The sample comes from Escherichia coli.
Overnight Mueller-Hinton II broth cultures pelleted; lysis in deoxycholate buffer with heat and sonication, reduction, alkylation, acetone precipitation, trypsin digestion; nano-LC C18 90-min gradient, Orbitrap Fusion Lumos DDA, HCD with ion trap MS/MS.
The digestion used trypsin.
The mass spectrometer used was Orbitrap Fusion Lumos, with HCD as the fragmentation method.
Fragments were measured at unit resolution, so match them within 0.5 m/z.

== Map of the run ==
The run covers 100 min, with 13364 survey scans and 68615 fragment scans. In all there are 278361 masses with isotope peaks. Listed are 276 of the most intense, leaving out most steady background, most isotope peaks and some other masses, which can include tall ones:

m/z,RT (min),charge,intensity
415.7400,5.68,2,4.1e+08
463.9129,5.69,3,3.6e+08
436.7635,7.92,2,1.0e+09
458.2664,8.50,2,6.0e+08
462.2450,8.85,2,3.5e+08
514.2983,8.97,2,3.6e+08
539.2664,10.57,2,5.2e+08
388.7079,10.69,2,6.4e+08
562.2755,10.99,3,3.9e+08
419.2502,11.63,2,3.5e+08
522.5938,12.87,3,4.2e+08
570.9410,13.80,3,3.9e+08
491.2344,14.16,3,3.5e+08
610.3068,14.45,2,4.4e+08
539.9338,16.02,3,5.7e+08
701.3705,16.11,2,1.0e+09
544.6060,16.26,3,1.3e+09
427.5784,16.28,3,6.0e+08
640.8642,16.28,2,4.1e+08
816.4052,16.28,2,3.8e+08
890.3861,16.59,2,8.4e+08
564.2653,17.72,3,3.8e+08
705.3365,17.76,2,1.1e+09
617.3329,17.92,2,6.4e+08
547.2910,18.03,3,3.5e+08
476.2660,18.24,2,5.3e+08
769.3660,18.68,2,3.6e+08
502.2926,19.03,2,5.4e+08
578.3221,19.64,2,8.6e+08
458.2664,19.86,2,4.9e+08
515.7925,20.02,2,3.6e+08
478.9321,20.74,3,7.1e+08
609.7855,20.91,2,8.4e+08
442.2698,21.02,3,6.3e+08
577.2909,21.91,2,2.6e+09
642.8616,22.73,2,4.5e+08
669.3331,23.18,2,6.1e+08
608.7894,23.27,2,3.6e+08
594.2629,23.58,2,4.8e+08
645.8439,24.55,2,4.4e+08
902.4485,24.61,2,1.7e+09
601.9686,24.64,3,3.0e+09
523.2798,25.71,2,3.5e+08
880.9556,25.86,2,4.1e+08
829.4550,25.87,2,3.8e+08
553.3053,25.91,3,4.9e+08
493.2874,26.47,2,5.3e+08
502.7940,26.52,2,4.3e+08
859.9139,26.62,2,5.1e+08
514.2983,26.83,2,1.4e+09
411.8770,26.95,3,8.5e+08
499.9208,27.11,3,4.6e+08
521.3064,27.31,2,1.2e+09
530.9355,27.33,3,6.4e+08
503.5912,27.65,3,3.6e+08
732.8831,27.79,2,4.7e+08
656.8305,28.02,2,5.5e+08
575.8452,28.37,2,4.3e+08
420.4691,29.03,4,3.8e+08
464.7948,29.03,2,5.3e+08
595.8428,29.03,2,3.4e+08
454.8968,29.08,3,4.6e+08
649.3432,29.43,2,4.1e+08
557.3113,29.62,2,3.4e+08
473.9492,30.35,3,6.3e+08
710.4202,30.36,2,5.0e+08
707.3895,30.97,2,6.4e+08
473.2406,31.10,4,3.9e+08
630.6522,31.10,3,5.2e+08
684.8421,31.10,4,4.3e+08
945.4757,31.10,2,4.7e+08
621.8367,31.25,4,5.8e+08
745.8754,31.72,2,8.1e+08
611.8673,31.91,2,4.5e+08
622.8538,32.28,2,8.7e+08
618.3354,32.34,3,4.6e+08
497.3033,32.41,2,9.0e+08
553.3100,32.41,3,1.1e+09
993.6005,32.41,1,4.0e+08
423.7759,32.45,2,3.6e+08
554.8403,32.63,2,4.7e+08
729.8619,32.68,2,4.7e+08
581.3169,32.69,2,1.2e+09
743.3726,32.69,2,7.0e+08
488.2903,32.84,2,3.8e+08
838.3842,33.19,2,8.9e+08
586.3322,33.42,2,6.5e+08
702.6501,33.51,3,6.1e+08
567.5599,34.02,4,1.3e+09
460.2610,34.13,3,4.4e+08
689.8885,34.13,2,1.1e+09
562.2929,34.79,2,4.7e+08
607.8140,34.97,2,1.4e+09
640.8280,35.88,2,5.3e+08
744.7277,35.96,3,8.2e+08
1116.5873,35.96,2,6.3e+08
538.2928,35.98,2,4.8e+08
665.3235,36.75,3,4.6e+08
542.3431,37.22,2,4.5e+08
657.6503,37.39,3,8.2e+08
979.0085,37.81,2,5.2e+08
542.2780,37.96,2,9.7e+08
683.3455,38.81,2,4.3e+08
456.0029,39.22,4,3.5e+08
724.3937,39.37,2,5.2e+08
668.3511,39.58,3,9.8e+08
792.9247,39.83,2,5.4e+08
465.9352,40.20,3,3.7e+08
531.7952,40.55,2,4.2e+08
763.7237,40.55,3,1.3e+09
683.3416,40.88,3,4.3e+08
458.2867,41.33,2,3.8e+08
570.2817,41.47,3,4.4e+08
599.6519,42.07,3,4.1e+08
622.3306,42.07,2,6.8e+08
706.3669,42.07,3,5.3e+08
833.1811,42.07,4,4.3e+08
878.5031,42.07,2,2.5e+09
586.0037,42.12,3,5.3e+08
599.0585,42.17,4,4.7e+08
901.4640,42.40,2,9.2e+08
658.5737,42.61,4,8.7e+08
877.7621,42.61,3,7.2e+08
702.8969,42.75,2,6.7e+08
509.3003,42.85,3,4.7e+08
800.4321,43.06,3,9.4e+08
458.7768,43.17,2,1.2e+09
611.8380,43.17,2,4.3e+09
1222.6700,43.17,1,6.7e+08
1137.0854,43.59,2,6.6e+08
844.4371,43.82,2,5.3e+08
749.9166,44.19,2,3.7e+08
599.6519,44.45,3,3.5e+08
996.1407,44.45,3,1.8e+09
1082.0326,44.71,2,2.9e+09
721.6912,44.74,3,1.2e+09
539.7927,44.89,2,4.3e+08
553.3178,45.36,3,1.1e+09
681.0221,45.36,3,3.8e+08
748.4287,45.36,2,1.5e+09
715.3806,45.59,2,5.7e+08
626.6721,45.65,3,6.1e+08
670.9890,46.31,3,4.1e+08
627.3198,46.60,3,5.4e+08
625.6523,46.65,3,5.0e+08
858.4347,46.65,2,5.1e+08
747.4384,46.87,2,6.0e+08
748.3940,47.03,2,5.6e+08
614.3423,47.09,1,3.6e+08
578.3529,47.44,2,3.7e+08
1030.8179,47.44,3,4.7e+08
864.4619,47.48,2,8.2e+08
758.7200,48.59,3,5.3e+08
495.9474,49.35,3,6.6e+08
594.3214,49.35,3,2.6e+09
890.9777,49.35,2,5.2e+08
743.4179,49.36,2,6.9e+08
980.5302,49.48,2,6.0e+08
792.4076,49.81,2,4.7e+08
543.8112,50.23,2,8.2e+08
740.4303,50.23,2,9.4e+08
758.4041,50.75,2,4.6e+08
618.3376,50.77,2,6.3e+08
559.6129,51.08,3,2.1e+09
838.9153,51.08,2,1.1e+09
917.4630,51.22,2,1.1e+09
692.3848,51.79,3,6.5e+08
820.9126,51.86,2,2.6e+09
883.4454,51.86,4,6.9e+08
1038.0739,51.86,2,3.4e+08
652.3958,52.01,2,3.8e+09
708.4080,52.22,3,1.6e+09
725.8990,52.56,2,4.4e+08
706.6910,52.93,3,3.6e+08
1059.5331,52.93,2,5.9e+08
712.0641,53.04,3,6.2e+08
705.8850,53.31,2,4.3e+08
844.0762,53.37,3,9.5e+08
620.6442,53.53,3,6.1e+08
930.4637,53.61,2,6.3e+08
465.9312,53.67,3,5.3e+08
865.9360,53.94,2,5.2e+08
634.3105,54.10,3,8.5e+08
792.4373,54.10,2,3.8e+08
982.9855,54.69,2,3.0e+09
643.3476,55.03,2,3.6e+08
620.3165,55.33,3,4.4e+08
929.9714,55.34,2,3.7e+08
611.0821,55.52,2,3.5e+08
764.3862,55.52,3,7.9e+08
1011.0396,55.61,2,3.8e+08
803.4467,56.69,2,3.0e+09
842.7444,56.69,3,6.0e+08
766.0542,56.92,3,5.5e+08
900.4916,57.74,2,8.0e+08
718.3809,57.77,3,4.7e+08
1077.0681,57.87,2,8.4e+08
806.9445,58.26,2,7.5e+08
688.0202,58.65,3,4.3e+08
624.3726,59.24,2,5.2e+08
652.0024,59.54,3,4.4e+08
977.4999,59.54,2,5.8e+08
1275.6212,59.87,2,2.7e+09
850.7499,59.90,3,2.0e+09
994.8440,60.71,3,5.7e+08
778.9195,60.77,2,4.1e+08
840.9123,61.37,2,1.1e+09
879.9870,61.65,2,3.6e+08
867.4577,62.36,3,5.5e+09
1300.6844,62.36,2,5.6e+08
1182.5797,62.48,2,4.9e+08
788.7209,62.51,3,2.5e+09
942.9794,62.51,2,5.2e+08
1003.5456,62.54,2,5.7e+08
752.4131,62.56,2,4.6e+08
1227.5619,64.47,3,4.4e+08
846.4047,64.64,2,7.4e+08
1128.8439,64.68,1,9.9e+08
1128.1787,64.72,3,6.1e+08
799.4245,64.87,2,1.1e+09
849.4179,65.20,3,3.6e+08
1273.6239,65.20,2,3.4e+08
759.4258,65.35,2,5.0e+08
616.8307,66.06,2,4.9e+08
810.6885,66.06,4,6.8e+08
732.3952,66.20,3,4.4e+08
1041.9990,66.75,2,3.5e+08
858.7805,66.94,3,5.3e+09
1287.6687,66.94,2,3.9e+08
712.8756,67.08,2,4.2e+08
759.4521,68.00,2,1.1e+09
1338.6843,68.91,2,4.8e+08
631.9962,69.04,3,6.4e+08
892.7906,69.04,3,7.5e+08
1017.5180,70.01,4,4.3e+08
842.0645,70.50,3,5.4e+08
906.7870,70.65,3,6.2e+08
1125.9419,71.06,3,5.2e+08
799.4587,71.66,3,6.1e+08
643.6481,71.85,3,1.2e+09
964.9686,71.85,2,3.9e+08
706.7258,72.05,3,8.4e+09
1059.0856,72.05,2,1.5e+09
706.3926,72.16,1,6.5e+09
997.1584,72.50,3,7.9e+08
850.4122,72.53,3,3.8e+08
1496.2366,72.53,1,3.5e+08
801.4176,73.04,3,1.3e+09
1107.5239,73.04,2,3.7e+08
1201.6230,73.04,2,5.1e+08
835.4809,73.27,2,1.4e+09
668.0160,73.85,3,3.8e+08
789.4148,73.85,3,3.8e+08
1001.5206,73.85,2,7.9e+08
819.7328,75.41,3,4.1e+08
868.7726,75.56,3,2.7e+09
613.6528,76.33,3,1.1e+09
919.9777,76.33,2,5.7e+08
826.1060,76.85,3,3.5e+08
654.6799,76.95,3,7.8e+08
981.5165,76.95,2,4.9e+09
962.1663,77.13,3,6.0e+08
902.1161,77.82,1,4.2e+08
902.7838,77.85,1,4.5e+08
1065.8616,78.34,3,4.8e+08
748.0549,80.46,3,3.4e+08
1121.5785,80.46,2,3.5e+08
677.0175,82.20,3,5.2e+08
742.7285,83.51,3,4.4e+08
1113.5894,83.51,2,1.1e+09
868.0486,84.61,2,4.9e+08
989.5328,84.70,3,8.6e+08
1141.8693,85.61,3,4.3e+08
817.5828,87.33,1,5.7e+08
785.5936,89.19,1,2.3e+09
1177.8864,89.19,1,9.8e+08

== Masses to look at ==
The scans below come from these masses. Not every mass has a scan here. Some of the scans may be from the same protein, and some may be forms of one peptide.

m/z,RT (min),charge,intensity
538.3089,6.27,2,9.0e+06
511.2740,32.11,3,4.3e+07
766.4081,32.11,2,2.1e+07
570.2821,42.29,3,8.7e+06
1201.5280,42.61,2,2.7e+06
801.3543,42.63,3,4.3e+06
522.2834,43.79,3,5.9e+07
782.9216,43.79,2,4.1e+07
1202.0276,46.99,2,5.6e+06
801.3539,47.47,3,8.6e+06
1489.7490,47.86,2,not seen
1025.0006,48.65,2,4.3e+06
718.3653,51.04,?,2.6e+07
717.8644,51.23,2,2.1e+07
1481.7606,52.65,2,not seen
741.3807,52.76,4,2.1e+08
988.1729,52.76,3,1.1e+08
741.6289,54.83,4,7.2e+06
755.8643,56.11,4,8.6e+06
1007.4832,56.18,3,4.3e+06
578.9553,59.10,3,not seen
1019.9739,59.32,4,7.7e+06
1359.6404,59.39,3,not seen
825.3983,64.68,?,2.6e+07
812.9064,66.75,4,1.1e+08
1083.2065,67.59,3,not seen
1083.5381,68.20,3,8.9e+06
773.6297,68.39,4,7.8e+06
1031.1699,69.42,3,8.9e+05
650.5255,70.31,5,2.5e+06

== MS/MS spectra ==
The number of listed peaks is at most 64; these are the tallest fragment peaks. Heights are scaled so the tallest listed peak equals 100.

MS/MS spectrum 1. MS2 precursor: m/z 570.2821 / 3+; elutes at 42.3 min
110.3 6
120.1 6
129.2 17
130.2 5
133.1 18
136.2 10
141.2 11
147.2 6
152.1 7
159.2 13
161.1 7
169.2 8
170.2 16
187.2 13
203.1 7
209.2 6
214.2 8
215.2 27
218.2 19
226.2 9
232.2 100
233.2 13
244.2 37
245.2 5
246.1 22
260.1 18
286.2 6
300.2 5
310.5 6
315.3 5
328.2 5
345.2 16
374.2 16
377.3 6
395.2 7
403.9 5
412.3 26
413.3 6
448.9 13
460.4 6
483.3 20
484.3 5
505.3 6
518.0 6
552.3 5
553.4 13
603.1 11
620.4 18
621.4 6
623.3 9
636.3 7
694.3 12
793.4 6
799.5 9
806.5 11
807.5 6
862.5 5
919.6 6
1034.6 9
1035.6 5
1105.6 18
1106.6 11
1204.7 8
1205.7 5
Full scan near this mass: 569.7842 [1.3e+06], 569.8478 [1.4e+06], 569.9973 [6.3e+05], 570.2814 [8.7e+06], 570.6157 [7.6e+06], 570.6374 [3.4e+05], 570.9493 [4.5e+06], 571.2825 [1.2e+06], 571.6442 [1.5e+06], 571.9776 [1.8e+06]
Fragment ions: 110.3 imm H, 129.2 y1-H2O, 133.1 a1, 147.2 y1, 159.2 imm W, 226.2 y2-H2O, 232.2 a2, 244.2 y2, 260.1 b2, 315.3 y3, 374.2 b3, 403.9 y7^2, 412.3 y4, 413.3 y4+i, 460.4 y8^2, 483.3 y5, 484.3 y5+i, 505.3 b4, 518.0 y9^2, 553.4 y10^2, 603.1 y11^2, 620.4 y6, 621.4 y6+i, 806.5 y7, 807.5 y7+i, 919.6 y8, 1034.6 y9, 1035.6 y9+i, 1105.6 y10, 1106.6 y10+i, 1204.7 y11, 1205.7 y11+i
Possible identities:
1. C(cam)VNMVADLWHAPAPK 99%
From: Glutamate decarboxylase beta (gadB, P69911) (or a close relative)

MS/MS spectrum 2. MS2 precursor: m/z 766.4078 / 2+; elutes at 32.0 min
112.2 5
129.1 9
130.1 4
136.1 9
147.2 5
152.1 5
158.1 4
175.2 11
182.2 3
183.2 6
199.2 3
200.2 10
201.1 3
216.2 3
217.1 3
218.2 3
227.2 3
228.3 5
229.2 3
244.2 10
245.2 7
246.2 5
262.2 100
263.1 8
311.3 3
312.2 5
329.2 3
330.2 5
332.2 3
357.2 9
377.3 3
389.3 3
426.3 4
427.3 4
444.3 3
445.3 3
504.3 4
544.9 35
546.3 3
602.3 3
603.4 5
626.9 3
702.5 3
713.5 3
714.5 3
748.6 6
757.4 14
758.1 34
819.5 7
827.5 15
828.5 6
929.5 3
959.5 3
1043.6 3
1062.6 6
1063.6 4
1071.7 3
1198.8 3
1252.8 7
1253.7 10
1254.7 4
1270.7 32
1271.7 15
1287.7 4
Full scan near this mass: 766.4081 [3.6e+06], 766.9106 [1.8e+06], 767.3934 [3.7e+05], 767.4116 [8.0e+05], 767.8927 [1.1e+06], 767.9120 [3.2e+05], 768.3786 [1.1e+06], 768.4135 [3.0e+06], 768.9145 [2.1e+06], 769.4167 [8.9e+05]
Fragment ions: 158.1 y1-NH3, 175.2 y1, 200.2 a2, 228.3 b2, 244.2 y2-H2O, 262.2 y2, 311.3 b3-H2O, 312.2 b3-NH3, 329.2 b3, 357.2 b6^2, 377.3 y3, 426.3 b4-H2O, 427.3 b4-NH3, 444.3 b4, 544.9 y9^2, 602.3 y10^2, 603.4 y5, 702.5 y12^2, 713.5 b6, 714.5 y6-H2O, 757.4 parent-H2O^2, 819.5 y7, 929.5 b8, 1071.7 y9-NH3, 1252.8 b11-H2O, 1253.7 b11-NH3, 1254.7 b11-NH3+i, 1270.7 b11, 1271.7 b11+i, 1287.7 y11-NH3
Possible identities:
1. QVTDLRSELLDSR 99%
From: Glutamate decarboxylase beta (gadB, P69911)

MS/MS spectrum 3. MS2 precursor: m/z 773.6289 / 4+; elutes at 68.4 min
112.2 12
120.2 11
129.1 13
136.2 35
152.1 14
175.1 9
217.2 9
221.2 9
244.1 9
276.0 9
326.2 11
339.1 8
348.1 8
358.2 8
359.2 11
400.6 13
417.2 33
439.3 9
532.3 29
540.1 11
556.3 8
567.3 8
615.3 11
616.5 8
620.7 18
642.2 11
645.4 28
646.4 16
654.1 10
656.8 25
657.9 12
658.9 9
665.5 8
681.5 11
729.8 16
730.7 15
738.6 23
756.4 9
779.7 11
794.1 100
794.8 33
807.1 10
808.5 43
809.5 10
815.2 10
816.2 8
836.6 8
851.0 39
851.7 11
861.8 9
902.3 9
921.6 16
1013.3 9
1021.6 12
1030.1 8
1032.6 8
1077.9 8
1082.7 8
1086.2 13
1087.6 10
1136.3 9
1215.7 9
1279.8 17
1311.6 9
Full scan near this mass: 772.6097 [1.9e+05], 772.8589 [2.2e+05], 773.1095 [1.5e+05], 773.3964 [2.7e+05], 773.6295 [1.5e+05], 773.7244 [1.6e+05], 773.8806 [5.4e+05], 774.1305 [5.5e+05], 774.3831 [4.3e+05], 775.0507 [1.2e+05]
Fragment ions: 120.2 imm F, 136.2 imm Y, 175.1 y1, 217.2 a2, 358.2 b3, 417.2 y4, 532.3 y5, 645.4 y6, 729.8 b12^2, 794.1 b13^2, 808.5 y7, 809.5 y7+i, 921.6 y8, 1021.6 b17^2, 1032.6 y9-H2O, 1086.2 b18^2, 1279.8 y11, 1311.6 b11
Possible identities:
1. FPLHEMRDDVAFQIINDELYLDGNAR 99%
From: Glutamate decarboxylase beta (gadB, P69911) (or a close relative)

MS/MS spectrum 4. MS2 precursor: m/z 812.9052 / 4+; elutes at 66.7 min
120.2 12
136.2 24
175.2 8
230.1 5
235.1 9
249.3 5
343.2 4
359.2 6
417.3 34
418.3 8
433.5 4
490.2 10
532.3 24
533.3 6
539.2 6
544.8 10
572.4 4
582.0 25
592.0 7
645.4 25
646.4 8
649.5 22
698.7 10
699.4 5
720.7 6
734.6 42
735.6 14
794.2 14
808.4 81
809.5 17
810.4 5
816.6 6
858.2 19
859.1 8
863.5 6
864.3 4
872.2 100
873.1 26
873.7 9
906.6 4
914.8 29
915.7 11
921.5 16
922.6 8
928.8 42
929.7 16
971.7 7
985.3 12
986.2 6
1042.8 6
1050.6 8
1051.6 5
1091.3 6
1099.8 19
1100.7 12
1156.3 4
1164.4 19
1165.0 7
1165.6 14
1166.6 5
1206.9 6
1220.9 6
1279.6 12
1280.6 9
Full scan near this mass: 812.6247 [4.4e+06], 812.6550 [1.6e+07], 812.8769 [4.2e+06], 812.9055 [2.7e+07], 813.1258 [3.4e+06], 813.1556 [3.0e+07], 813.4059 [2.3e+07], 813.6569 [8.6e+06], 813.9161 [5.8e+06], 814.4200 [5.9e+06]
Fragment ions: 120.2 imm F, 136.2 imm Y, 175.2 y1, 343.2 y3-NH3, 417.3 y4, 418.3 y4+i, 532.3 y5, 533.3 y5+i, 582.0 b14^3, 592.0 b9^2, 645.4 y6, 646.4 y6+i, 649.5 b10^2, 734.6 b12^2, 808.4 y7, 809.5 y7+i, 872.2 b14^2, 921.5 y8, 922.6 y8+i, 928.8 b15^2, 985.3 b16^2, 1099.8 b18^2, 1164.4 b19^2, 1165.6 y10, 1166.6 y10+i, 1220.9 b20^2, 1279.6 y11
Possible identities:
1. RFPLHEMRDDVAFQIINDELYLDGNAR picked at isotope +1 60%
2. RFPLHEMR(cit)DDVAFQIINDELYLDGNAR 10%
3. RFPLHEMRDDVAFQ(deam)IINDELYLDGNAR 10%
From: Glutamate decarboxylase beta (gadB, P69911) (or a close relative), if the peptide is right

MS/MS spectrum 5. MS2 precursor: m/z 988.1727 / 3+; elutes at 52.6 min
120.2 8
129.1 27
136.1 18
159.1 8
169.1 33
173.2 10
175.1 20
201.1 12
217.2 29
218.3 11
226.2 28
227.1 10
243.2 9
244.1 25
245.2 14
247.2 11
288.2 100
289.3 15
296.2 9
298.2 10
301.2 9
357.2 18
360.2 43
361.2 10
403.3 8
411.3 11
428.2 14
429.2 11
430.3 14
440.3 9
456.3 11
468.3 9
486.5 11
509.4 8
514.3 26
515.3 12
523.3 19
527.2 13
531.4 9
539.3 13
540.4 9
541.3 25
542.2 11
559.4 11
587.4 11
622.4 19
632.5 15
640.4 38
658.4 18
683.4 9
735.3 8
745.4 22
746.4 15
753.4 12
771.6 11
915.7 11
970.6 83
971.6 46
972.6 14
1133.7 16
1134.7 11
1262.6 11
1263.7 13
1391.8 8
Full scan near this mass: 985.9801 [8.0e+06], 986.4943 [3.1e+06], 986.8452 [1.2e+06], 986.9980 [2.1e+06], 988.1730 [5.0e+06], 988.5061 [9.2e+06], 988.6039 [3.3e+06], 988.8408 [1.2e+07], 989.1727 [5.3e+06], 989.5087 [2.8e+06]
Fragment ions: 136.1 imm Y, 159.1 imm W, 175.1 y1, 217.2 a2, 288.2 y2, 360.2 b3, 361.2 b3+i, 403.3 y3, 587.4 y5, 640.4 y6-H2O, 658.4 y6, 683.4 y17^3, 745.4 y7, 915.7 b15^2, 970.6 y9, 971.6 y9+i, 1133.7 y10, 1134.7 y10+i, 1262.6 y11, 1391.8 y12
Possible identities:
1. LMDLSINKNWIDKEEYPQSAAIDLR 99%
From: Glutamate decarboxylase beta (gadB, P69911) (or a close relative)

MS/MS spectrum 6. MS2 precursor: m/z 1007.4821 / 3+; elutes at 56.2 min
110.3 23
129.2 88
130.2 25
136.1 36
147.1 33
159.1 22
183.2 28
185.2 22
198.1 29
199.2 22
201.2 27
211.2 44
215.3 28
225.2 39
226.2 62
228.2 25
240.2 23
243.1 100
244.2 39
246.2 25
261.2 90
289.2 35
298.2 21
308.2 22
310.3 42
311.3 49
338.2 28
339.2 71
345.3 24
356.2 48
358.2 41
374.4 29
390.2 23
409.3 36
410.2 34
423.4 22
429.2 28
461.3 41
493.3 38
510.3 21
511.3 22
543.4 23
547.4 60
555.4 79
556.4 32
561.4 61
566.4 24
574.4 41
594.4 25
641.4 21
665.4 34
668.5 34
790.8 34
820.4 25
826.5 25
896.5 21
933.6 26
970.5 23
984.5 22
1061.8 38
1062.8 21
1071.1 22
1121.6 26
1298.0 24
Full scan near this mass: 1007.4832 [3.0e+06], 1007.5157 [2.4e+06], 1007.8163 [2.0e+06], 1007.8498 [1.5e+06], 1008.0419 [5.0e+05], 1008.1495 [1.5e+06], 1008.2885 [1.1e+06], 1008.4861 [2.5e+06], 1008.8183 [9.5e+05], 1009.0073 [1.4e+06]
Fragment ions: 129.2 y1-H2O, 147.1 y1, 159.1 imm W, 243.1 b2, 261.2 y2, 338.2 b3-H2O, 339.2 b3-NH3, 345.3 y6^2, 356.2 b3, 374.4 y3, 409.3 b4-H2O, 461.3 y4, 510.3 b5-H2O, 511.3 b5-NH3, 574.4 y5, 820.4 y7, 933.6 y8, 1061.8 y9, 1062.8 y9+i
Possible identities:
1. QNLATFC(cam)QTWDDENVHKLMDLSINK 99%
From: Glutamate decarboxylase beta (gadB, P69911) (or a close relative)

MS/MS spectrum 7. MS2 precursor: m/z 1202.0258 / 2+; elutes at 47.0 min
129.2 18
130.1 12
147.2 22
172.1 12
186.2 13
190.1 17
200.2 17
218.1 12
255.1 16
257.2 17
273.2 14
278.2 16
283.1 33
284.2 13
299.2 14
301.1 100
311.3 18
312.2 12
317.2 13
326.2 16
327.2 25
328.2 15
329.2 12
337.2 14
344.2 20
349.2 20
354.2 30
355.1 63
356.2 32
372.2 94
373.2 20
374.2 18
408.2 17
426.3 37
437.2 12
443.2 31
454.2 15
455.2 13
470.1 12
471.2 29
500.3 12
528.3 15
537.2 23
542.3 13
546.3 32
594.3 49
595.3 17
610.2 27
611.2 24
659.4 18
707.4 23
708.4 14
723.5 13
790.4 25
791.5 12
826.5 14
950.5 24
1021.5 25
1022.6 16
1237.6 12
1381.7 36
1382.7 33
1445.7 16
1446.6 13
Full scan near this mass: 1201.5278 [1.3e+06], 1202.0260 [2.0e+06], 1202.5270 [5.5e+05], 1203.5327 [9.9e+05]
Fragment ions: 129.2 y1-H2O, 147.2 y1, 172.1 b2, 273.2 a3, 278.2 y2, 283.1 b3-H2O, 301.1 b3, 344.2 a4, 349.2 y3, 354.2 b4-H2O, 355.1 b4-NH3, 372.2 b4, 373.2 b4+i, 443.2 a5, 454.2 b5-NH3, 471.2 b5, 500.3 a6, 528.3 b6, 537.2 y5, 594.3 y6, 595.3 y6+i, 707.4 y7, 723.5 y14^2, 1445.7 y14, 1446.6 y14+i
Possible identities:
1. NGQ(deam)AVGTNTIGSSEAC(cam)M(ox)LGGMAMK picked at isotope +1 50%
2. N(deam)GQAVGTNTIGSSEAC(cam)M(ox)LGGMAMK picked at isotope +1 40%
From: Glutamate decarboxylase beta (gadB, P69911) (or a close relative)

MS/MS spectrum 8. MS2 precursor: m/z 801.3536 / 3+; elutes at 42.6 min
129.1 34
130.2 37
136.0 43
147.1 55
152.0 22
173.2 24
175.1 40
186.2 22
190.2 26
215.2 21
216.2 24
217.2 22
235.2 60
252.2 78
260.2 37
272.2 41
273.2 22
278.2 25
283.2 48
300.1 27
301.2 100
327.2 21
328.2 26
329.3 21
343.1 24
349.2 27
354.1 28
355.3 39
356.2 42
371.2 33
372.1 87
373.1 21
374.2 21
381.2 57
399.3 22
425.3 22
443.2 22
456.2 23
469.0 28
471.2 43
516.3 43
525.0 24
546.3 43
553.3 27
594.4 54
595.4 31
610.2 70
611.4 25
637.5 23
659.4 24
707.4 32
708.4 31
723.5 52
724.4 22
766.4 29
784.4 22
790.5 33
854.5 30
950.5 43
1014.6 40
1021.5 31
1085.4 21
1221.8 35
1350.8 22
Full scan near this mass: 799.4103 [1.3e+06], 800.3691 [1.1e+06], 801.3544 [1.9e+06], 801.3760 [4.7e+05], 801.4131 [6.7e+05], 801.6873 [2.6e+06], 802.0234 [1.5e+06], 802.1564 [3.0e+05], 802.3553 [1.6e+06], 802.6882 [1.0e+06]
Fragment ions: 129.1 y1-H2O, 147.1 y1, 173.2 b2, 175.1 y3^2, 260.2 y2-H2O, 278.2 y2, 283.2 b3-H2O, 301.2 b3, 349.2 y3, 354.1 b4-H2O, 372.1 b4, 373.1 b4+i, 443.2 a5, 471.2 b5, 553.3 y5, 610.2 y6, 611.4 y6+i, 659.4 b14^2, 723.5 y7 or y14^2, 854.5 y8, 1014.6 y9 or b11, 1085.4 y10
Possible identities:
1. N(deam)GQAVGTNTIGSSEAC(cam)MLGGM(ox)AMK 95%
2. N(deam)GQAVGTNTIGSSEAC(cam)M(ox)LGGMAMK 5%
These differ only in where the modification sits.
From: Glutamate decarboxylase beta (gadB, P69911) (or a close relative)

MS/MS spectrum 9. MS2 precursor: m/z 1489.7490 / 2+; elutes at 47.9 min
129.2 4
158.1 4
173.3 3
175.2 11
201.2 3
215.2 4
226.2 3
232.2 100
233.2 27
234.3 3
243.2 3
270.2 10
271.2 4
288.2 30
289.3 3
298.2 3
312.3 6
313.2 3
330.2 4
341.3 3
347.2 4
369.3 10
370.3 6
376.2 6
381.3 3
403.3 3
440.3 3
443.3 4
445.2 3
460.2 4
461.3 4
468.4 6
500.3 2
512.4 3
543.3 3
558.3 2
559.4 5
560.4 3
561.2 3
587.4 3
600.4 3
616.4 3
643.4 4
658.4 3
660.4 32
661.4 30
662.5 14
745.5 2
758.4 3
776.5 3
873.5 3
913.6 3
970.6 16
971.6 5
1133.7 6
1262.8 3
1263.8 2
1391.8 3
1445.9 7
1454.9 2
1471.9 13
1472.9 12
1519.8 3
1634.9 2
Against scan 5, the neutral mass is about 15.99 Da heavier. Recurring here: that scan's y3, y5, y6, y7, y9, y10, y11 and y12. Moved by the same mass: scan 5's b3 to 376.2.
Fragment ions: 158.1 y1-NH3, 175.2 y1, 243.2 b2-H2O, 270.2 y2-H2O, 288.2 y2, 376.2 b3, 403.3 y3, 558.3 b5-H2O, 587.4 y5, 658.4 y6, 745.5 y7, 873.5 y8, 913.6 b8-H2O, 970.6 y9, 971.6 y9+i, 1133.7 y10, 1262.8 y11, 1263.8 y11+i, 1391.8 y12, 1519.8 y13, 1634.9 y14
Possible identities:
1. LM(ox)DLSINKNWIDKEEYPQSAAIDLR 99%
From: Glutamate decarboxylase beta (gadB, P69911) (or a close relative)

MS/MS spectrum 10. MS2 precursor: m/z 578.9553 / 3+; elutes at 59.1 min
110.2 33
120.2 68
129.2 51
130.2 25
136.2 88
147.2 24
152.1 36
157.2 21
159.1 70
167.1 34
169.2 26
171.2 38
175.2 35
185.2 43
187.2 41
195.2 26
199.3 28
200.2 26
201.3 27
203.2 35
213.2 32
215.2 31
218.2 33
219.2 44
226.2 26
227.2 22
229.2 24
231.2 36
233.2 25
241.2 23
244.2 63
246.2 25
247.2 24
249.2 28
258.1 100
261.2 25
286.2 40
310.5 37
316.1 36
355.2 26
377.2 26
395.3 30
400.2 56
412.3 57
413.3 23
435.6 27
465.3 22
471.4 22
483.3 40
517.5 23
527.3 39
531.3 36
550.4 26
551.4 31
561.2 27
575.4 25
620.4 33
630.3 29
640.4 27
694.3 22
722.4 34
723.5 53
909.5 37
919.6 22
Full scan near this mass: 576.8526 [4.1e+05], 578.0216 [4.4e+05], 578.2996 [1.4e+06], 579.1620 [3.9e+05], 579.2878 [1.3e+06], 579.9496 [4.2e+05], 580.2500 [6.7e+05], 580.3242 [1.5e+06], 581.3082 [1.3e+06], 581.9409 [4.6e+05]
Compared with scan 1, this peptide measures about 26.02 Da heavier. Recurring here: that scan's y1, y2, y4, y5, y6 and y8. Shifted by that mass: that scan's b2 to 286.2, b3 to 400.2, b4 to 531.3.
Fragment ions: 110.2 imm H, 129.2 y1-H2O, 147.2 y1, 159.1 imm W, 187.2 b1, 226.2 y2-H2O, 244.2 y2, 258.1 a2, 286.2 b2, 400.2 b3, 412.3 y4, 465.3 b8^2 or y5-H2O, 483.3 y5, 531.3 b4, 620.4 y6, 630.3 b5, 919.6 y8
Possible identities:
1. (+26)-C(cam)VNMVADLWHAPAPK 90%
From: Glutamate decarboxylase beta (gadB, P69911) (or a close relative)

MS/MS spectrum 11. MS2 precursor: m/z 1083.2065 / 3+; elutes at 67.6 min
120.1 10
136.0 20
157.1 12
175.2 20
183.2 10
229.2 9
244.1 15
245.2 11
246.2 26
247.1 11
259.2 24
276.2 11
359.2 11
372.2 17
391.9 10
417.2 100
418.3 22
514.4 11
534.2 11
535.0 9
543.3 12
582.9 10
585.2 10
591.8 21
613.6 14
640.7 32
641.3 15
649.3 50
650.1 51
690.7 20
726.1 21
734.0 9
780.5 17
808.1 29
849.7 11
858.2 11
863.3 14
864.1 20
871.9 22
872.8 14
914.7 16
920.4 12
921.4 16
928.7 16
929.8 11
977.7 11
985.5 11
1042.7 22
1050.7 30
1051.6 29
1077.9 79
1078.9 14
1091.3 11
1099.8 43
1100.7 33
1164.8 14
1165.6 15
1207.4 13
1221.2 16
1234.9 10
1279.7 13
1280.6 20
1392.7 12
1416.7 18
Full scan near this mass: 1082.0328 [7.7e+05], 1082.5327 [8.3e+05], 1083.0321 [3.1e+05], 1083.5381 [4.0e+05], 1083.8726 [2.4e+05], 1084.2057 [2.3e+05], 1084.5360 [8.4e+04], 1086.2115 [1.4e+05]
Against scan 3, this peptide measures about 156.11 Da heavier. Shared peaks include that scan's y1, y4, y8 and y11. Moved by the same mass, divided by the ion's charge: scan 3's b3 to 514.4 (b4 here), b13^2 to 871.9 (b14^2 here), b17^2 to 1099.8 (b18^2 here).
Fragment ions: 120.1 imm F, 136.0 imm Y, 157.1 y1-H2O, 175.2 y1, 229.2 y2-NH3, 246.2 y2, 276.2 a2, 417.2 y4, 418.3 y4+i, 514.4 b4, 534.2 b8^2, 591.8 b9^2, 640.7 y11^2, 649.3 b10^2, 780.5 b6, 871.9 b14^2, 921.4 y8, 928.7 b15^2, 985.5 b16^2, 1050.7 y9, 1099.8 b18^2, 1165.6 y10, 1234.9 y21^2, 1279.7 y11, 1280.6 b10-NH3, 1392.7 y12, 1416.7 b23^2
Possible identities:
1. RFPLHEMRDDVAFQIINDELYLDGNAR 99%
From: Glutamate decarboxylase beta (gadB, P69911) (or a close relative)

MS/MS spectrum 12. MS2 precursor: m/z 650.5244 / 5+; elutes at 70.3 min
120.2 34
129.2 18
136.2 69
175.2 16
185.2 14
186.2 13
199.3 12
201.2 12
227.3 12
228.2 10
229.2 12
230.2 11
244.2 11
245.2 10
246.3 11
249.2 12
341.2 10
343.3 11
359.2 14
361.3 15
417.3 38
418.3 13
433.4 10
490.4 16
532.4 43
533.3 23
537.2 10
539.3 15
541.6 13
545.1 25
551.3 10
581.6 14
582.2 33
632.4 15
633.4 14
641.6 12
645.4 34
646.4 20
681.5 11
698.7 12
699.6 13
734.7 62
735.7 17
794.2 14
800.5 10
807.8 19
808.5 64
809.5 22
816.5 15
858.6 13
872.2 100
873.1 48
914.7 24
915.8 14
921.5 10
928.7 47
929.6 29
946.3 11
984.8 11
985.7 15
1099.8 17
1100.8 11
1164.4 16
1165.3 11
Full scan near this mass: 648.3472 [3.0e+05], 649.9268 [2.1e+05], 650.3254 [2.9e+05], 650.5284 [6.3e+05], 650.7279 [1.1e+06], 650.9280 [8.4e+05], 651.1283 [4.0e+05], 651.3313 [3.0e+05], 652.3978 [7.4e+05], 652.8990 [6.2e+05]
Fragment ions: 120.2 imm F, 129.2 a1, 136.2 imm Y, 175.2 y1, 201.2 b3^2, 229.2 y2-NH3, 246.3 y2, 343.3 y3-NH3, 417.3 y4, 418.3 y4+i, 532.4 y5, 645.4 y6, 734.7 b12^2, 808.5 y7, 809.5 y7+i, 872.2 b14^2, 921.5 y8, 928.7 b15^2, 1099.8 b18^2, 1164.4 b19^2
Possible identities:
1. RFPLHEMRDDVAFQIINDELYLDGNAR picked at isotope +1 60%
2. RFPLHEMRDDVAFQIIN(deam)DELYLDGNAR 20%
3. RFPLHEMRDDVAFQ(deam)IINDELYLDGNAR 5%
From: Glutamate decarboxylase beta (gadB, P69911) (or a close relative)

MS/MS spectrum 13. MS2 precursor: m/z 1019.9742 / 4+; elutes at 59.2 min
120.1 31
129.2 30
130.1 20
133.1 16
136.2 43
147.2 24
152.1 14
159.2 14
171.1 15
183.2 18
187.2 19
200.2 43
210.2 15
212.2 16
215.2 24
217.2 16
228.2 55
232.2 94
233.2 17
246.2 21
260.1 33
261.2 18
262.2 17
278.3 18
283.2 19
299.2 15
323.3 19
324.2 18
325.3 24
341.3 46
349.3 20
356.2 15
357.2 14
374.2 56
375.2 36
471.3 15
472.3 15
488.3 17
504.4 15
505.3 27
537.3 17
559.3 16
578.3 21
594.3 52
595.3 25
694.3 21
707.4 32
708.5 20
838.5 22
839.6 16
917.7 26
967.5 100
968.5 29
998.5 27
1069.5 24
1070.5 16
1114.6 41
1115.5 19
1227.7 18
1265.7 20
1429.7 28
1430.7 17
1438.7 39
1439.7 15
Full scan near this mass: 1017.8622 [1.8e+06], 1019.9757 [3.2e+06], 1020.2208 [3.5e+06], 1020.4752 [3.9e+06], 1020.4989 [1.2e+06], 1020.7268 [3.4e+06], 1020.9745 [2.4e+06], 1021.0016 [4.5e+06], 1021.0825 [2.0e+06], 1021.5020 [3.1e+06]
Fragment ions: 129.2 y1-H2O, 133.1 a1, 147.2 y1, 159.2 imm W, 232.2 a2, 260.1 b2, 278.3 y2, 349.3 y3, 356.2 b3-H2O, 374.2 b3, 488.3 b4-NH3, 505.3 b4, 537.3 y5, 594.3 y6, 595.3 y6+i, 707.4 y7, 708.5 y7+i, 838.5 y8, 998.5 y9, 1069.5 y10, 1070.5 y10+i, 1429.7 y14, 1430.7 y14+i
Possible identities:
1. C(cam)VNMVADLWHAPAPKN(deam)GQAVGTNTIGSSEAC(cam)MLGGMAMK picked at isotope +1 65%
2. C(cam)VNMVADLWHAPAPKNGQAVGTN(deam)TIGSSEAC(cam)MLGGMAMK picked at isotope +1 10%
3. C(cam)VNMVADLWHAPAPKNGQAVGTNTIGSSEAC(cam)MLGGMAMK picked at isotope +2 5%
The extra dalton could be deamidation or an isotope peak.
From: Glutamate decarboxylase beta (gadB, P69911) (or a close relative)

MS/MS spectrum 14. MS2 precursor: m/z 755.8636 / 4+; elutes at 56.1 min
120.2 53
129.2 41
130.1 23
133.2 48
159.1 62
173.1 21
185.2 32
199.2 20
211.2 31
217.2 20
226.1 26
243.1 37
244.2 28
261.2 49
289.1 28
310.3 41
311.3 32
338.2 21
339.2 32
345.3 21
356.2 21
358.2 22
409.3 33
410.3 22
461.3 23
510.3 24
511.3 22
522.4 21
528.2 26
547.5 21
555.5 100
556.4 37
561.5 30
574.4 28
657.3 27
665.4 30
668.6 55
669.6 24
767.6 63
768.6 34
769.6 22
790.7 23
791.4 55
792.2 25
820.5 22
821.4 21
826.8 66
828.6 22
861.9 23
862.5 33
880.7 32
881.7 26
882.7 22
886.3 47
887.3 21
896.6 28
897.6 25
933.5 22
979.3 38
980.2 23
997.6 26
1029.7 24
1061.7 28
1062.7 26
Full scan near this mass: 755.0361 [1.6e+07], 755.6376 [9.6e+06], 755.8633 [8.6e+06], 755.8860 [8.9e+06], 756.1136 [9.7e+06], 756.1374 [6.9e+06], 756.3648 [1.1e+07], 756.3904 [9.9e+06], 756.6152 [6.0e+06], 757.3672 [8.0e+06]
Same neutral mass as scan 6, in a different charge state and at about the same time. Recurring here: that scan's b3, y2, y4, y5, y6^2, y7, y8 and y9.
Fragment ions: 120.2 imm F, 129.2 y1-H2O, 159.1 imm W, 226.1 b2-NH3, 243.1 b2, 261.2 y2, 338.2 b3-H2O or b6^2, 345.3 y6^2, 356.2 b3, 461.3 y4, 510.3 b5-H2O, 528.2 b5, 574.4 y5, 657.3 b6-H2O, 820.5 y7, 828.6 y14^2, 862.5 b14^2, 886.3 y15^2, 933.5 y8, 979.3 y16^2, 1029.7 y17^2, 1061.7 y9
Possible identities:
1. QNLATFC(cam)QTWDDENVHKLMDLSINK 98%
From: Glutamate decarboxylase beta (gadB, P69911) (or a close relative)

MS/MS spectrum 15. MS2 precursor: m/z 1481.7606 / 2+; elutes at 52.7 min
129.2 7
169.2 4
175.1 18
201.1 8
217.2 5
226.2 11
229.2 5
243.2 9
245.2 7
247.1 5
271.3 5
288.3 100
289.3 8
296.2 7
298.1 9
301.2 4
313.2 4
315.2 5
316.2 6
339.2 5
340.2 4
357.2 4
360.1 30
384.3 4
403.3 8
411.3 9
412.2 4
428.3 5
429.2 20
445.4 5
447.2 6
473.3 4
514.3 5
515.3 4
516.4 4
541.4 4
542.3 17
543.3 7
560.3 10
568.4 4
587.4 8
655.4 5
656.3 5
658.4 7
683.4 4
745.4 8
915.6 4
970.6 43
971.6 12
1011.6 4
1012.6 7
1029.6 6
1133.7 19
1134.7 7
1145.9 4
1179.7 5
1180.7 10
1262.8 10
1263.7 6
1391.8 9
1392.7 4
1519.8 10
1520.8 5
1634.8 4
The same neutral mass as scan 5, in a different charge state and at about the same time. Shared peaks include scan 5's y3, y5, y6, y7, y9, y10, y11 and y12.
Fragment ions: 175.1 y1, 217.2 a2, 245.2 b2, 271.3 y2-NH3, 288.3 y2, 360.1 b3, 403.3 y3, 445.4 a4, 473.3 b4, 516.4 y4, 542.3 b5-H2O, 560.3 b5, 587.4 y5, 655.4 b6-H2O, 658.4 y6, 745.4 y7, 915.6 b8, 970.6 y9, 971.6 y9+i, 1011.6 b9-H2O, 1012.6 b9-NH3, 1029.6 b9, 1133.7 y10, 1134.7 y10+i, 1145.9 y19^2, 1262.8 y11, 1263.7 y11+i, 1391.8 y12, 1392.7 y12+i, 1519.8 y13, 1520.8 y13+i, 1634.8 y14
Possible identities:
1. LMDLSINKNWIDKEEYPQSAAIDLR 99%
From: Glutamate decarboxylase beta (gadB, P69911) (or a close relative)

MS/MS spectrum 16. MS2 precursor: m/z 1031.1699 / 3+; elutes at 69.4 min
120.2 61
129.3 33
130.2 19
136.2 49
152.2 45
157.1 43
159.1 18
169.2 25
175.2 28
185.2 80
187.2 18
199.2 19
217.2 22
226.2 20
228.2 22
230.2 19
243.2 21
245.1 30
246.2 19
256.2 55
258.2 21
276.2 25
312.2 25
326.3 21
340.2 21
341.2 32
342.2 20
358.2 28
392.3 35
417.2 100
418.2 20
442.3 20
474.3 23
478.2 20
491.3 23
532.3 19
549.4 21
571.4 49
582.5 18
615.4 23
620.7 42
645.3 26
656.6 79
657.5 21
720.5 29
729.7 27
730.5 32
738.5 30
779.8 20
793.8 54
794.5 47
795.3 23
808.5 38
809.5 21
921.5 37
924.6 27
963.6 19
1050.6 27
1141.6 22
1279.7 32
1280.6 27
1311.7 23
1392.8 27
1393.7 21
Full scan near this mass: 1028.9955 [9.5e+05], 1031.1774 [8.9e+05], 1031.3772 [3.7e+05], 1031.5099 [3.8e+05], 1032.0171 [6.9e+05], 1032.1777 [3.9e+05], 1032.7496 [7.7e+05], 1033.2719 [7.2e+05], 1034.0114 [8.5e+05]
The same neutral mass as scan 3, at another charge. Shared peaks include scan 3's b13^2, y1, y4, y5, y6, y7, y8 and y11.
Fragment ions: 120.2 imm F, 136.2 imm Y, 157.1 y1-H2O, 175.2 y1, 217.2 a2, 228.2 y2-H2O, 245.1 b2, 246.2 y2, 340.2 b3-H2O, 358.2 b3, 417.2 y4, 418.2 y4+i, 532.3 y5, 571.4 b9^2, 645.3 y6, 656.6 b11^2, 779.8 y20^3, 793.8 b13^2, 808.5 y7, 809.5 y7+i, 921.5 y8, 1050.6 y9, 1141.6 b9, 1279.7 y11, 1311.7 b11, 1392.8 y12, 1393.7 y12+i
Possible identities:
1. FPLHEMRDDVAFQIINDELYLDGNAR 99%
From: Glutamate decarboxylase beta (gadB, P69911) (or a close relative)

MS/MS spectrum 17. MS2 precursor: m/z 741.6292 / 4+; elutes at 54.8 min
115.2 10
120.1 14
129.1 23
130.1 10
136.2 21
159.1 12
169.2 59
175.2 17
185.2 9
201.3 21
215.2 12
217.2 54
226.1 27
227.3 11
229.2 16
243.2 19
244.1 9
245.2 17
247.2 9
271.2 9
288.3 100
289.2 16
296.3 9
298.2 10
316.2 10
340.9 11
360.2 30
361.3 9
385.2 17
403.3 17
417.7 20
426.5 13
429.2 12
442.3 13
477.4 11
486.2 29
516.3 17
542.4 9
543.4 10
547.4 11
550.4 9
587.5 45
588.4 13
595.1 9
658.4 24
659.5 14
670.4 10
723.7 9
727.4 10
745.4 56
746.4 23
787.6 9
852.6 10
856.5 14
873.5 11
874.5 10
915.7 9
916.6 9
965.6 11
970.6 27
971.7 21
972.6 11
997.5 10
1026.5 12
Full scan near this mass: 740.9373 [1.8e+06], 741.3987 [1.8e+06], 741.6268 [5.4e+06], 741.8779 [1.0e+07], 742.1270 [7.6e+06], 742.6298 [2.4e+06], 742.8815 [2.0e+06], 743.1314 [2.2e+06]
Fragment ions: 136.2 imm Y, 159.1 imm W, 175.2 y1, 217.2 a2, 245.2 b2, 271.2 y2-NH3, 288.3 y2, 360.2 b3, 361.3 b3+i, 403.3 y3, 516.3 y4, 542.4 b5-H2O, 587.5 y5, 588.4 y5+i, 658.4 y6, 727.4 y7-H2O, 745.4 y7, 746.4 y7+i, 856.5 y8-NH3, 873.5 y8, 916.6 b8, 970.6 y9, 971.7 y9+i, 997.5 b16^2
Possible identities:
1. LMDLSIN(deam)KNWIDKEEYPQSAAIDLR 45%
2. LMDLSINKNWIDKEEYPQSAAIDLR picked at isotope +1 25%
3. LMDLSINKN(deam)WIDKEEYPQSAAIDLR 20%
From: Glutamate decarboxylase beta (gadB, P69911) (or a close relative)

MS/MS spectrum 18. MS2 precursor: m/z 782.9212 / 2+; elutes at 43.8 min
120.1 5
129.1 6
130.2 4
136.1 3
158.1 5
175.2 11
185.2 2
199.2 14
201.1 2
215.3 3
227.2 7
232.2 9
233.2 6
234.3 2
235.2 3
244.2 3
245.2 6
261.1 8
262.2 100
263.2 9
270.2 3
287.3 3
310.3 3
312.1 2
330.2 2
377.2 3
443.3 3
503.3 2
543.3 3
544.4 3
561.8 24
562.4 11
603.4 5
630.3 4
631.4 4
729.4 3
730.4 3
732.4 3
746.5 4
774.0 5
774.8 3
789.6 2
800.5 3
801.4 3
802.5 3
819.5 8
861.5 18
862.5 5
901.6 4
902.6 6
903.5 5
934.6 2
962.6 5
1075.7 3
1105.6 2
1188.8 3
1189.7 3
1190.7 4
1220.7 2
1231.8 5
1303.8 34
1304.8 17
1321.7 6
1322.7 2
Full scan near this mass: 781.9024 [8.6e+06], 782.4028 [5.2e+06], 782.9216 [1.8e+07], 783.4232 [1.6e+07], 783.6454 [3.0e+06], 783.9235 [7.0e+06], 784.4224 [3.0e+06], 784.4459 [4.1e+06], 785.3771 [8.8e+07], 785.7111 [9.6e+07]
Fragment ions: 120.1 imm F, 158.1 y1-NH3, 175.2 y1, 199.2 a2, 227.2 b2, 244.2 y2-H2O, 245.2 y2-NH3, 262.2 y2, 310.3 b3-H2O, 377.2 y3, 443.3 b4, 561.8 y9^2, 562.4 a5, 603.4 y5, 729.4 b6-NH3, 732.4 y6, 746.5 b6, 774.0 parent-H2O^2, 801.4 y7-H2O, 819.5 y7, 934.6 a8, 962.6 b8, 1075.7 b9, 1105.6 y9-NH3, 1188.8 b10, 1220.7 y10-NH3, 1303.8 b11, 1304.8 b11+i, 1321.7 y11-NH3, 1322.7 y11-NH3+i
Possible identities:
1. LLTDFRSELLDSR 99%
From: a variant or close relative of Glutamate decarboxylase beta (gadB, P69911)

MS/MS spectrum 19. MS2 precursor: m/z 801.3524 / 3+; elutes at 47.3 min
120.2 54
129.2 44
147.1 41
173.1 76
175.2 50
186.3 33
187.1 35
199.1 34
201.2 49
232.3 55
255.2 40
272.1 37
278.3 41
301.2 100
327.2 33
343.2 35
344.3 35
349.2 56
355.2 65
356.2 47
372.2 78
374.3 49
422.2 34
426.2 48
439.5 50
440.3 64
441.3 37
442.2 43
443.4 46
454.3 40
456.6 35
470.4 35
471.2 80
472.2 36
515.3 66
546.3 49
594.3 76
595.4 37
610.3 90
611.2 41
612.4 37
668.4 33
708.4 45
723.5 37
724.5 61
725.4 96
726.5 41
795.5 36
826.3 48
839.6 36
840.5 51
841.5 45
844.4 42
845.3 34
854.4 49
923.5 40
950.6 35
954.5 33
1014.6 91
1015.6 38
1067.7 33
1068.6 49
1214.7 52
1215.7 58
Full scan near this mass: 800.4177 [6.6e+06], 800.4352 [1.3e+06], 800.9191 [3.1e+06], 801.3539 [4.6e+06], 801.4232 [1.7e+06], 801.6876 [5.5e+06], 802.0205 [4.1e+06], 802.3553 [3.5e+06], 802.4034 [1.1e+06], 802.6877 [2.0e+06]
Same precursor as scan 8, but 5 min later. Recurring here: that scan's b3, b4, b5, y1, y2, y3, y6 and y8.
Fragment ions: 147.1 y1, 173.1 b2, 278.3 y2, 301.2 b3, 349.2 y3, 372.2 b4, 471.2 b5, 610.3 y6, 611.2 y6+i, 723.5 y14^2 or y7, 795.5 parent-H2O^3, 840.5 b17^2, 844.4 b9, 854.4 y8, 1014.6 b11 or y9
Possible identities:
1. N(deam)GQAVGTNTIGSSEAC(cam)MLGGM(ox)AMK 80%
2. N(deam)GQAVGTNTIGSSEAC(cam)M(ox)LGGMAMK 10%
These differ only in where the modification sits.
From: Glutamate decarboxylase beta (gadB, P69911) (or a close relative)

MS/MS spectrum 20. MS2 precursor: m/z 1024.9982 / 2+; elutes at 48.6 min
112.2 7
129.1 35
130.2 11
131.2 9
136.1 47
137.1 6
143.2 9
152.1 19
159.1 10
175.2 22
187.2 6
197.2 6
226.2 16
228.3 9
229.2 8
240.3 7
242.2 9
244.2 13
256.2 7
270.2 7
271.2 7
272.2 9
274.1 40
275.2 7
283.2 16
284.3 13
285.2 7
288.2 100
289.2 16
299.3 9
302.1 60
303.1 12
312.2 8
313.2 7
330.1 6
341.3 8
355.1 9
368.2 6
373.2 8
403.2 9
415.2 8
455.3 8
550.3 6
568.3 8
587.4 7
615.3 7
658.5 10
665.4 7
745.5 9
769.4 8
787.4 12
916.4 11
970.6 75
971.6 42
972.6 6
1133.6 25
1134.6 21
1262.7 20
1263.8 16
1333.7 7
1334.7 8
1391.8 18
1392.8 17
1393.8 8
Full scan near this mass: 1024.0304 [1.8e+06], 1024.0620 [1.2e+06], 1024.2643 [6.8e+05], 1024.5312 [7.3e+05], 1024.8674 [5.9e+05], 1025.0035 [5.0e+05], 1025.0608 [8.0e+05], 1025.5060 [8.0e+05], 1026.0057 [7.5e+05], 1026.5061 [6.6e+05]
Relative to scan 5, the neutral mass is about 913.51 Da lighter. The peaks in common include scan 5's y2, y3, y5, y7, y9, y10, y11 and y12.
Fragment ions: 136.1 imm Y, 159.1 imm W, 175.2 y1, 270.2 y2-H2O, 271.2 y2-NH3, 274.1 a2, 288.2 y2, 302.1 b2, 403.2 y3, 415.2 b3, 587.4 y5, 658.5 y6 or b5, 745.5 y7, 769.4 b6-H2O, 787.4 b6, 916.4 b7, 970.6 y9, 971.6 y9+i, 1133.6 y10, 1134.6 y10+i, 1262.7 y11, 1263.8 y11+i, 1391.8 y12, 1392.8 y12+i
Possible identities:
1. N(deam)WIDKEEYPQSAAIDLR 95%
From: Glutamate decarboxylase beta (gadB, P69911) (or a close relative)

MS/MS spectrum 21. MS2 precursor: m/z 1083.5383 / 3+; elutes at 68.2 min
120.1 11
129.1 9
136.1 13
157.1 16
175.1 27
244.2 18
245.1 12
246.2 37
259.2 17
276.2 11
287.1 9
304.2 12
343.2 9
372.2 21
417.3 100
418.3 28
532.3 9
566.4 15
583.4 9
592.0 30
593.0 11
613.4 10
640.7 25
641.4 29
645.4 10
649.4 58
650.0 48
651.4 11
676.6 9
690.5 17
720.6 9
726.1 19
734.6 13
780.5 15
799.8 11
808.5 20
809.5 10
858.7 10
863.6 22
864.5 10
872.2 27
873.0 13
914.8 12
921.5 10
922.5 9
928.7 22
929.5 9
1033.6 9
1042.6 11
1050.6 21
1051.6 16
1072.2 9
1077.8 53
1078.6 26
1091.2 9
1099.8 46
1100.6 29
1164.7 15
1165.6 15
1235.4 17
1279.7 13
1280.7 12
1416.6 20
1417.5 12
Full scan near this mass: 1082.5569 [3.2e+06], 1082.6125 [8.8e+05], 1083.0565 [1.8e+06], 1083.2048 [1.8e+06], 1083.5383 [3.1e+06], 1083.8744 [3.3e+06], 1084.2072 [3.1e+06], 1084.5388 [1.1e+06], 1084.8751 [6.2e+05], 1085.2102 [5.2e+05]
Fragment ions: 120.1 imm F, 129.1 a1, 136.1 imm Y, 157.1 y1-H2O, 175.1 y1, 246.2 y2, 276.2 a2, 304.2 b2, 417.3 y4, 418.3 y4+i, 532.3 y5, 592.0 b9^2, 645.4 y6, 649.4 b10^2, 651.4 b5, 734.6 b12^2, 780.5 b6, 808.5 y7, 809.5 y7+i, 872.2 b14^2, 921.5 y8, 928.7 b15^2, 1033.6 y9-NH3 or b17-H2O^2, 1042.6 b17^2, 1050.6 y9 or b8-NH3, 1077.8 parent-H2O^3, 1091.2 b18-H2O^2, 1099.8 b18^2, 1164.7 b19^2, 1235.4 y21^2, 1279.7 b10-H2O
Possible identities:
1. RFPLHEMRDDVAFQIIN(deam)DELYLDGNAR 35%
2. RFPLHEMRDDVAFQIINDELYLDGNAR picked at isotope +1 35%
3. RFPLHEMRDDVAFQ(deam)IINDELYLDGNAR 15%
From: Glutamate decarboxylase beta (gadB, P69911) (or a close relative)

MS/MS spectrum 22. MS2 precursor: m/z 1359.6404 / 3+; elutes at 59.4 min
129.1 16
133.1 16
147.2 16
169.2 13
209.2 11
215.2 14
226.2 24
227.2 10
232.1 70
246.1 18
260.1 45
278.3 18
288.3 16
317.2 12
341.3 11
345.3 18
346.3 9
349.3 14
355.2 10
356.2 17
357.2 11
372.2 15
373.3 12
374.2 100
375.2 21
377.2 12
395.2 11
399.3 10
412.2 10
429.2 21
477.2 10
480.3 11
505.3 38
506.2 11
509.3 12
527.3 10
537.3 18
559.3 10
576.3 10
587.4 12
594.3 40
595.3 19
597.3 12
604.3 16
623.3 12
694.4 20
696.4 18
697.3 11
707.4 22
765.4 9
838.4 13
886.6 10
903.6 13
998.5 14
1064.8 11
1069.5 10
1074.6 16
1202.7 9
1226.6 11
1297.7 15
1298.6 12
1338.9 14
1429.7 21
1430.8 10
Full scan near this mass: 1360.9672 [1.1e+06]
Fragment ions: 129.1 y1-H2O, 133.1 a1, 147.2 y1, 232.1 a2, 260.1 b2, 278.3 y2, 349.3 y3, 356.2 b3-H2O, 374.2 b3, 375.2 b3+i, 477.2 a4, 480.3 y4, 505.3 b4, 506.2 b4+i, 537.3 y5, 576.3 y6-H2O or a5, 594.3 y6, 595.3 y6+i, 604.3 b5, 707.4 y7, 838.4 y8, 998.5 y9, 1069.5 y10, 1226.6 b10, 1297.7 b11, 1298.6 b11+i, 1429.7 y14, 1430.8 y14+i
Possible identities:
1. C(cam)VNMVADLWHAPAPKNGQAVGTNTIGSSEAC(cam)MLGGMAMK picked at isotope +2 75%
2. C(cam)VNMVADLWHAPAPKN(deam)GQAVGTNTIGSSEAC(cam)MLGGMAMK picked at isotope +1 20%
The extra dalton could be deamidation or an isotope peak.
From: Glutamate decarboxylase beta (gadB, P69911) (or a close relative)

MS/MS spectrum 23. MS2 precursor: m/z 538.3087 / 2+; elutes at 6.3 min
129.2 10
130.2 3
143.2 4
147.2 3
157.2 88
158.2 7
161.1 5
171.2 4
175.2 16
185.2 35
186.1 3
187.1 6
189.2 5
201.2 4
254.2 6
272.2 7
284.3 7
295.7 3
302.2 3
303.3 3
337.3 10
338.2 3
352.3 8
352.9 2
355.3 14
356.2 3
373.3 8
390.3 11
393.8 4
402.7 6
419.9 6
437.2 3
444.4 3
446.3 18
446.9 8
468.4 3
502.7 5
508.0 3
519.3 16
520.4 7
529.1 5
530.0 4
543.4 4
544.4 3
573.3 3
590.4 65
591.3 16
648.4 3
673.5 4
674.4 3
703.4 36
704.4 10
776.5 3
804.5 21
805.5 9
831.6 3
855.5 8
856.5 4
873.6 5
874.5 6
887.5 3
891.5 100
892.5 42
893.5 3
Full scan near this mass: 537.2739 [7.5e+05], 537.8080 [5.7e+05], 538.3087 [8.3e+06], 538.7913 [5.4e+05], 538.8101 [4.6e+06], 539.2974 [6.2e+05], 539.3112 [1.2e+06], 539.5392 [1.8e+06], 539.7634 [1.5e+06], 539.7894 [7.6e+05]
Fragment ions: 157.2 a2, 175.2 y1, 185.2 b2, 254.2 b3-H2O, 272.2 b3, 303.3 y2, 352.3 y6^2, 355.3 b4-H2O, 390.3 y3, 446.3 y8^2, 468.4 b5-H2O, 519.3 y4, 520.4 y4+i, 573.3 y5-NH3, 590.4 y5, 591.3 y5+i, 703.4 y6, 704.4 y6+i, 804.5 y7, 805.5 y7+i, 874.5 y8-NH3, 891.5 y8, 892.5 y8+i
Possible identities:
1. AISTIAESKR 99%
From: a variant or close relative of Glutamate decarboxylase beta (gadB, P69911)

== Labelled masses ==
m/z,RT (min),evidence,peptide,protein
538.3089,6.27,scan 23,AISTIAESKR,a variant or close relative of gadB
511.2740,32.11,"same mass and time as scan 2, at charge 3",QVTDLRSELLDSR,gadB
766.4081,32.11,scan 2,QVTDLRSELLDSR,gadB
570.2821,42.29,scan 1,C(cam)VNMVADLWHAPAPK,gadB (or a close relative)
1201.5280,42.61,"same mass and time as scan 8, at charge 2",N(deam)GQAVGTNTIGSSEAC(cam)MLGGM(ox)AMK (site uncertain),gadB (or a close relative)
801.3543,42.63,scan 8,N(deam)GQAVGTNTIGSSEAC(cam)MLGGM(ox)AMK (site uncertain),gadB (or a close relative)
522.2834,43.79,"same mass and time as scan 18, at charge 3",LLTDFRSELLDSR,a variant or close relative of gadB
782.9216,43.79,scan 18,LLTDFRSELLDSR,a variant or close relative of gadB
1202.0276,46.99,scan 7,NGQ(deam)AVGTNTIGSSEAC(cam)M(ox)LGGMAMK picked at isotope +1 (uncertain),gadB (or a close relative)
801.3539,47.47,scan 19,N(deam)GQAVGTNTIGSSEAC(cam)MLGGM(ox)AMK (site uncertain),gadB (or a close relative)
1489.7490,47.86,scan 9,LM(ox)DLSINKNWIDKEEYPQSAAIDLR,gadB (or a close relative)
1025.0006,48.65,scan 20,N(deam)WIDKEEYPQSAAIDLR,gadB (or a close relative)
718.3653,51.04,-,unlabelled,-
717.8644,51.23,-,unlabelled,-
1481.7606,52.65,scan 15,LMDLSINKNWIDKEEYPQSAAIDLR,gadB (or a close relative)
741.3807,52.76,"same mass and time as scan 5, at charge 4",LMDLSINKNWIDKEEYPQSAAIDLR,gadB (or a close relative)
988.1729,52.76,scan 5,LMDLSINKNWIDKEEYPQSAAIDLR,gadB (or a close relative)
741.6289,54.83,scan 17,LMDLSIN(deam)KNWIDKEEYPQSAAIDLR (modification uncertain),gadB (or a close relative)
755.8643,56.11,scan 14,QNLATFC(cam)QTWDDENVHKLMDLSINK,gadB (or a close relative)
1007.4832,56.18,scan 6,QNLATFC(cam)QTWDDENVHKLMDLSINK,gadB (or a close relative)
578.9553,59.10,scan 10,(+26)-C(cam)VNMVADLWHAPAPK,gadB (or a close relative)
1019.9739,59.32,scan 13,C(cam)VNMVADLWHAPAPKN(deam)GQAVGTNTIGSSEAC(cam)MLGGMAMK picked at isotope +1 (uncertain),gadB (or a close relative)
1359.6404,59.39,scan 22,C(cam)VNMVADLWHAPAPKNGQAVGTNTIGSSEAC(cam)MLGGMAMK picked at isotope +2 (uncertain),gadB (or a close relative)
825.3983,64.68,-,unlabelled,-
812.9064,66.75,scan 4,RFPLHEMRDDVAFQIINDELYLDGNAR picked at isotope +1 (uncertain),"gadB (or a close relative), if the peptide is right"
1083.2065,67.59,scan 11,RFPLHEMRDDVAFQIINDELYLDGNAR,gadB (or a close relative)
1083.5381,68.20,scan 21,RFPLHEMRDDVAFQIIN(deam)DELYLDGNAR (modification uncertain),gadB (or a close relative)
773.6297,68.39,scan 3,FPLHEMRDDVAFQIINDELYLDGNAR,gadB (or a close relative)
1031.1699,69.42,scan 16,FPLHEMRDDVAFQIINDELYLDGNAR,gadB (or a close relative)
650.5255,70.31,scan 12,RFPLHEMRDDVAFQIINDELYLDGNAR picked at isotope +1 (modification uncertain),gadB (or a close relative)

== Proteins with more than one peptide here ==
- Scans 1, 2, 3, 5, 6, 7, 8, 9, 10, 11, 12, 13, 14, 15, 16, 17, 18, 19, 20, 21, 22 and 23: 11 peptides of Glutamate decarboxylase beta (gadB, P69911) or of its close relatives. Scan 4 may belong here too.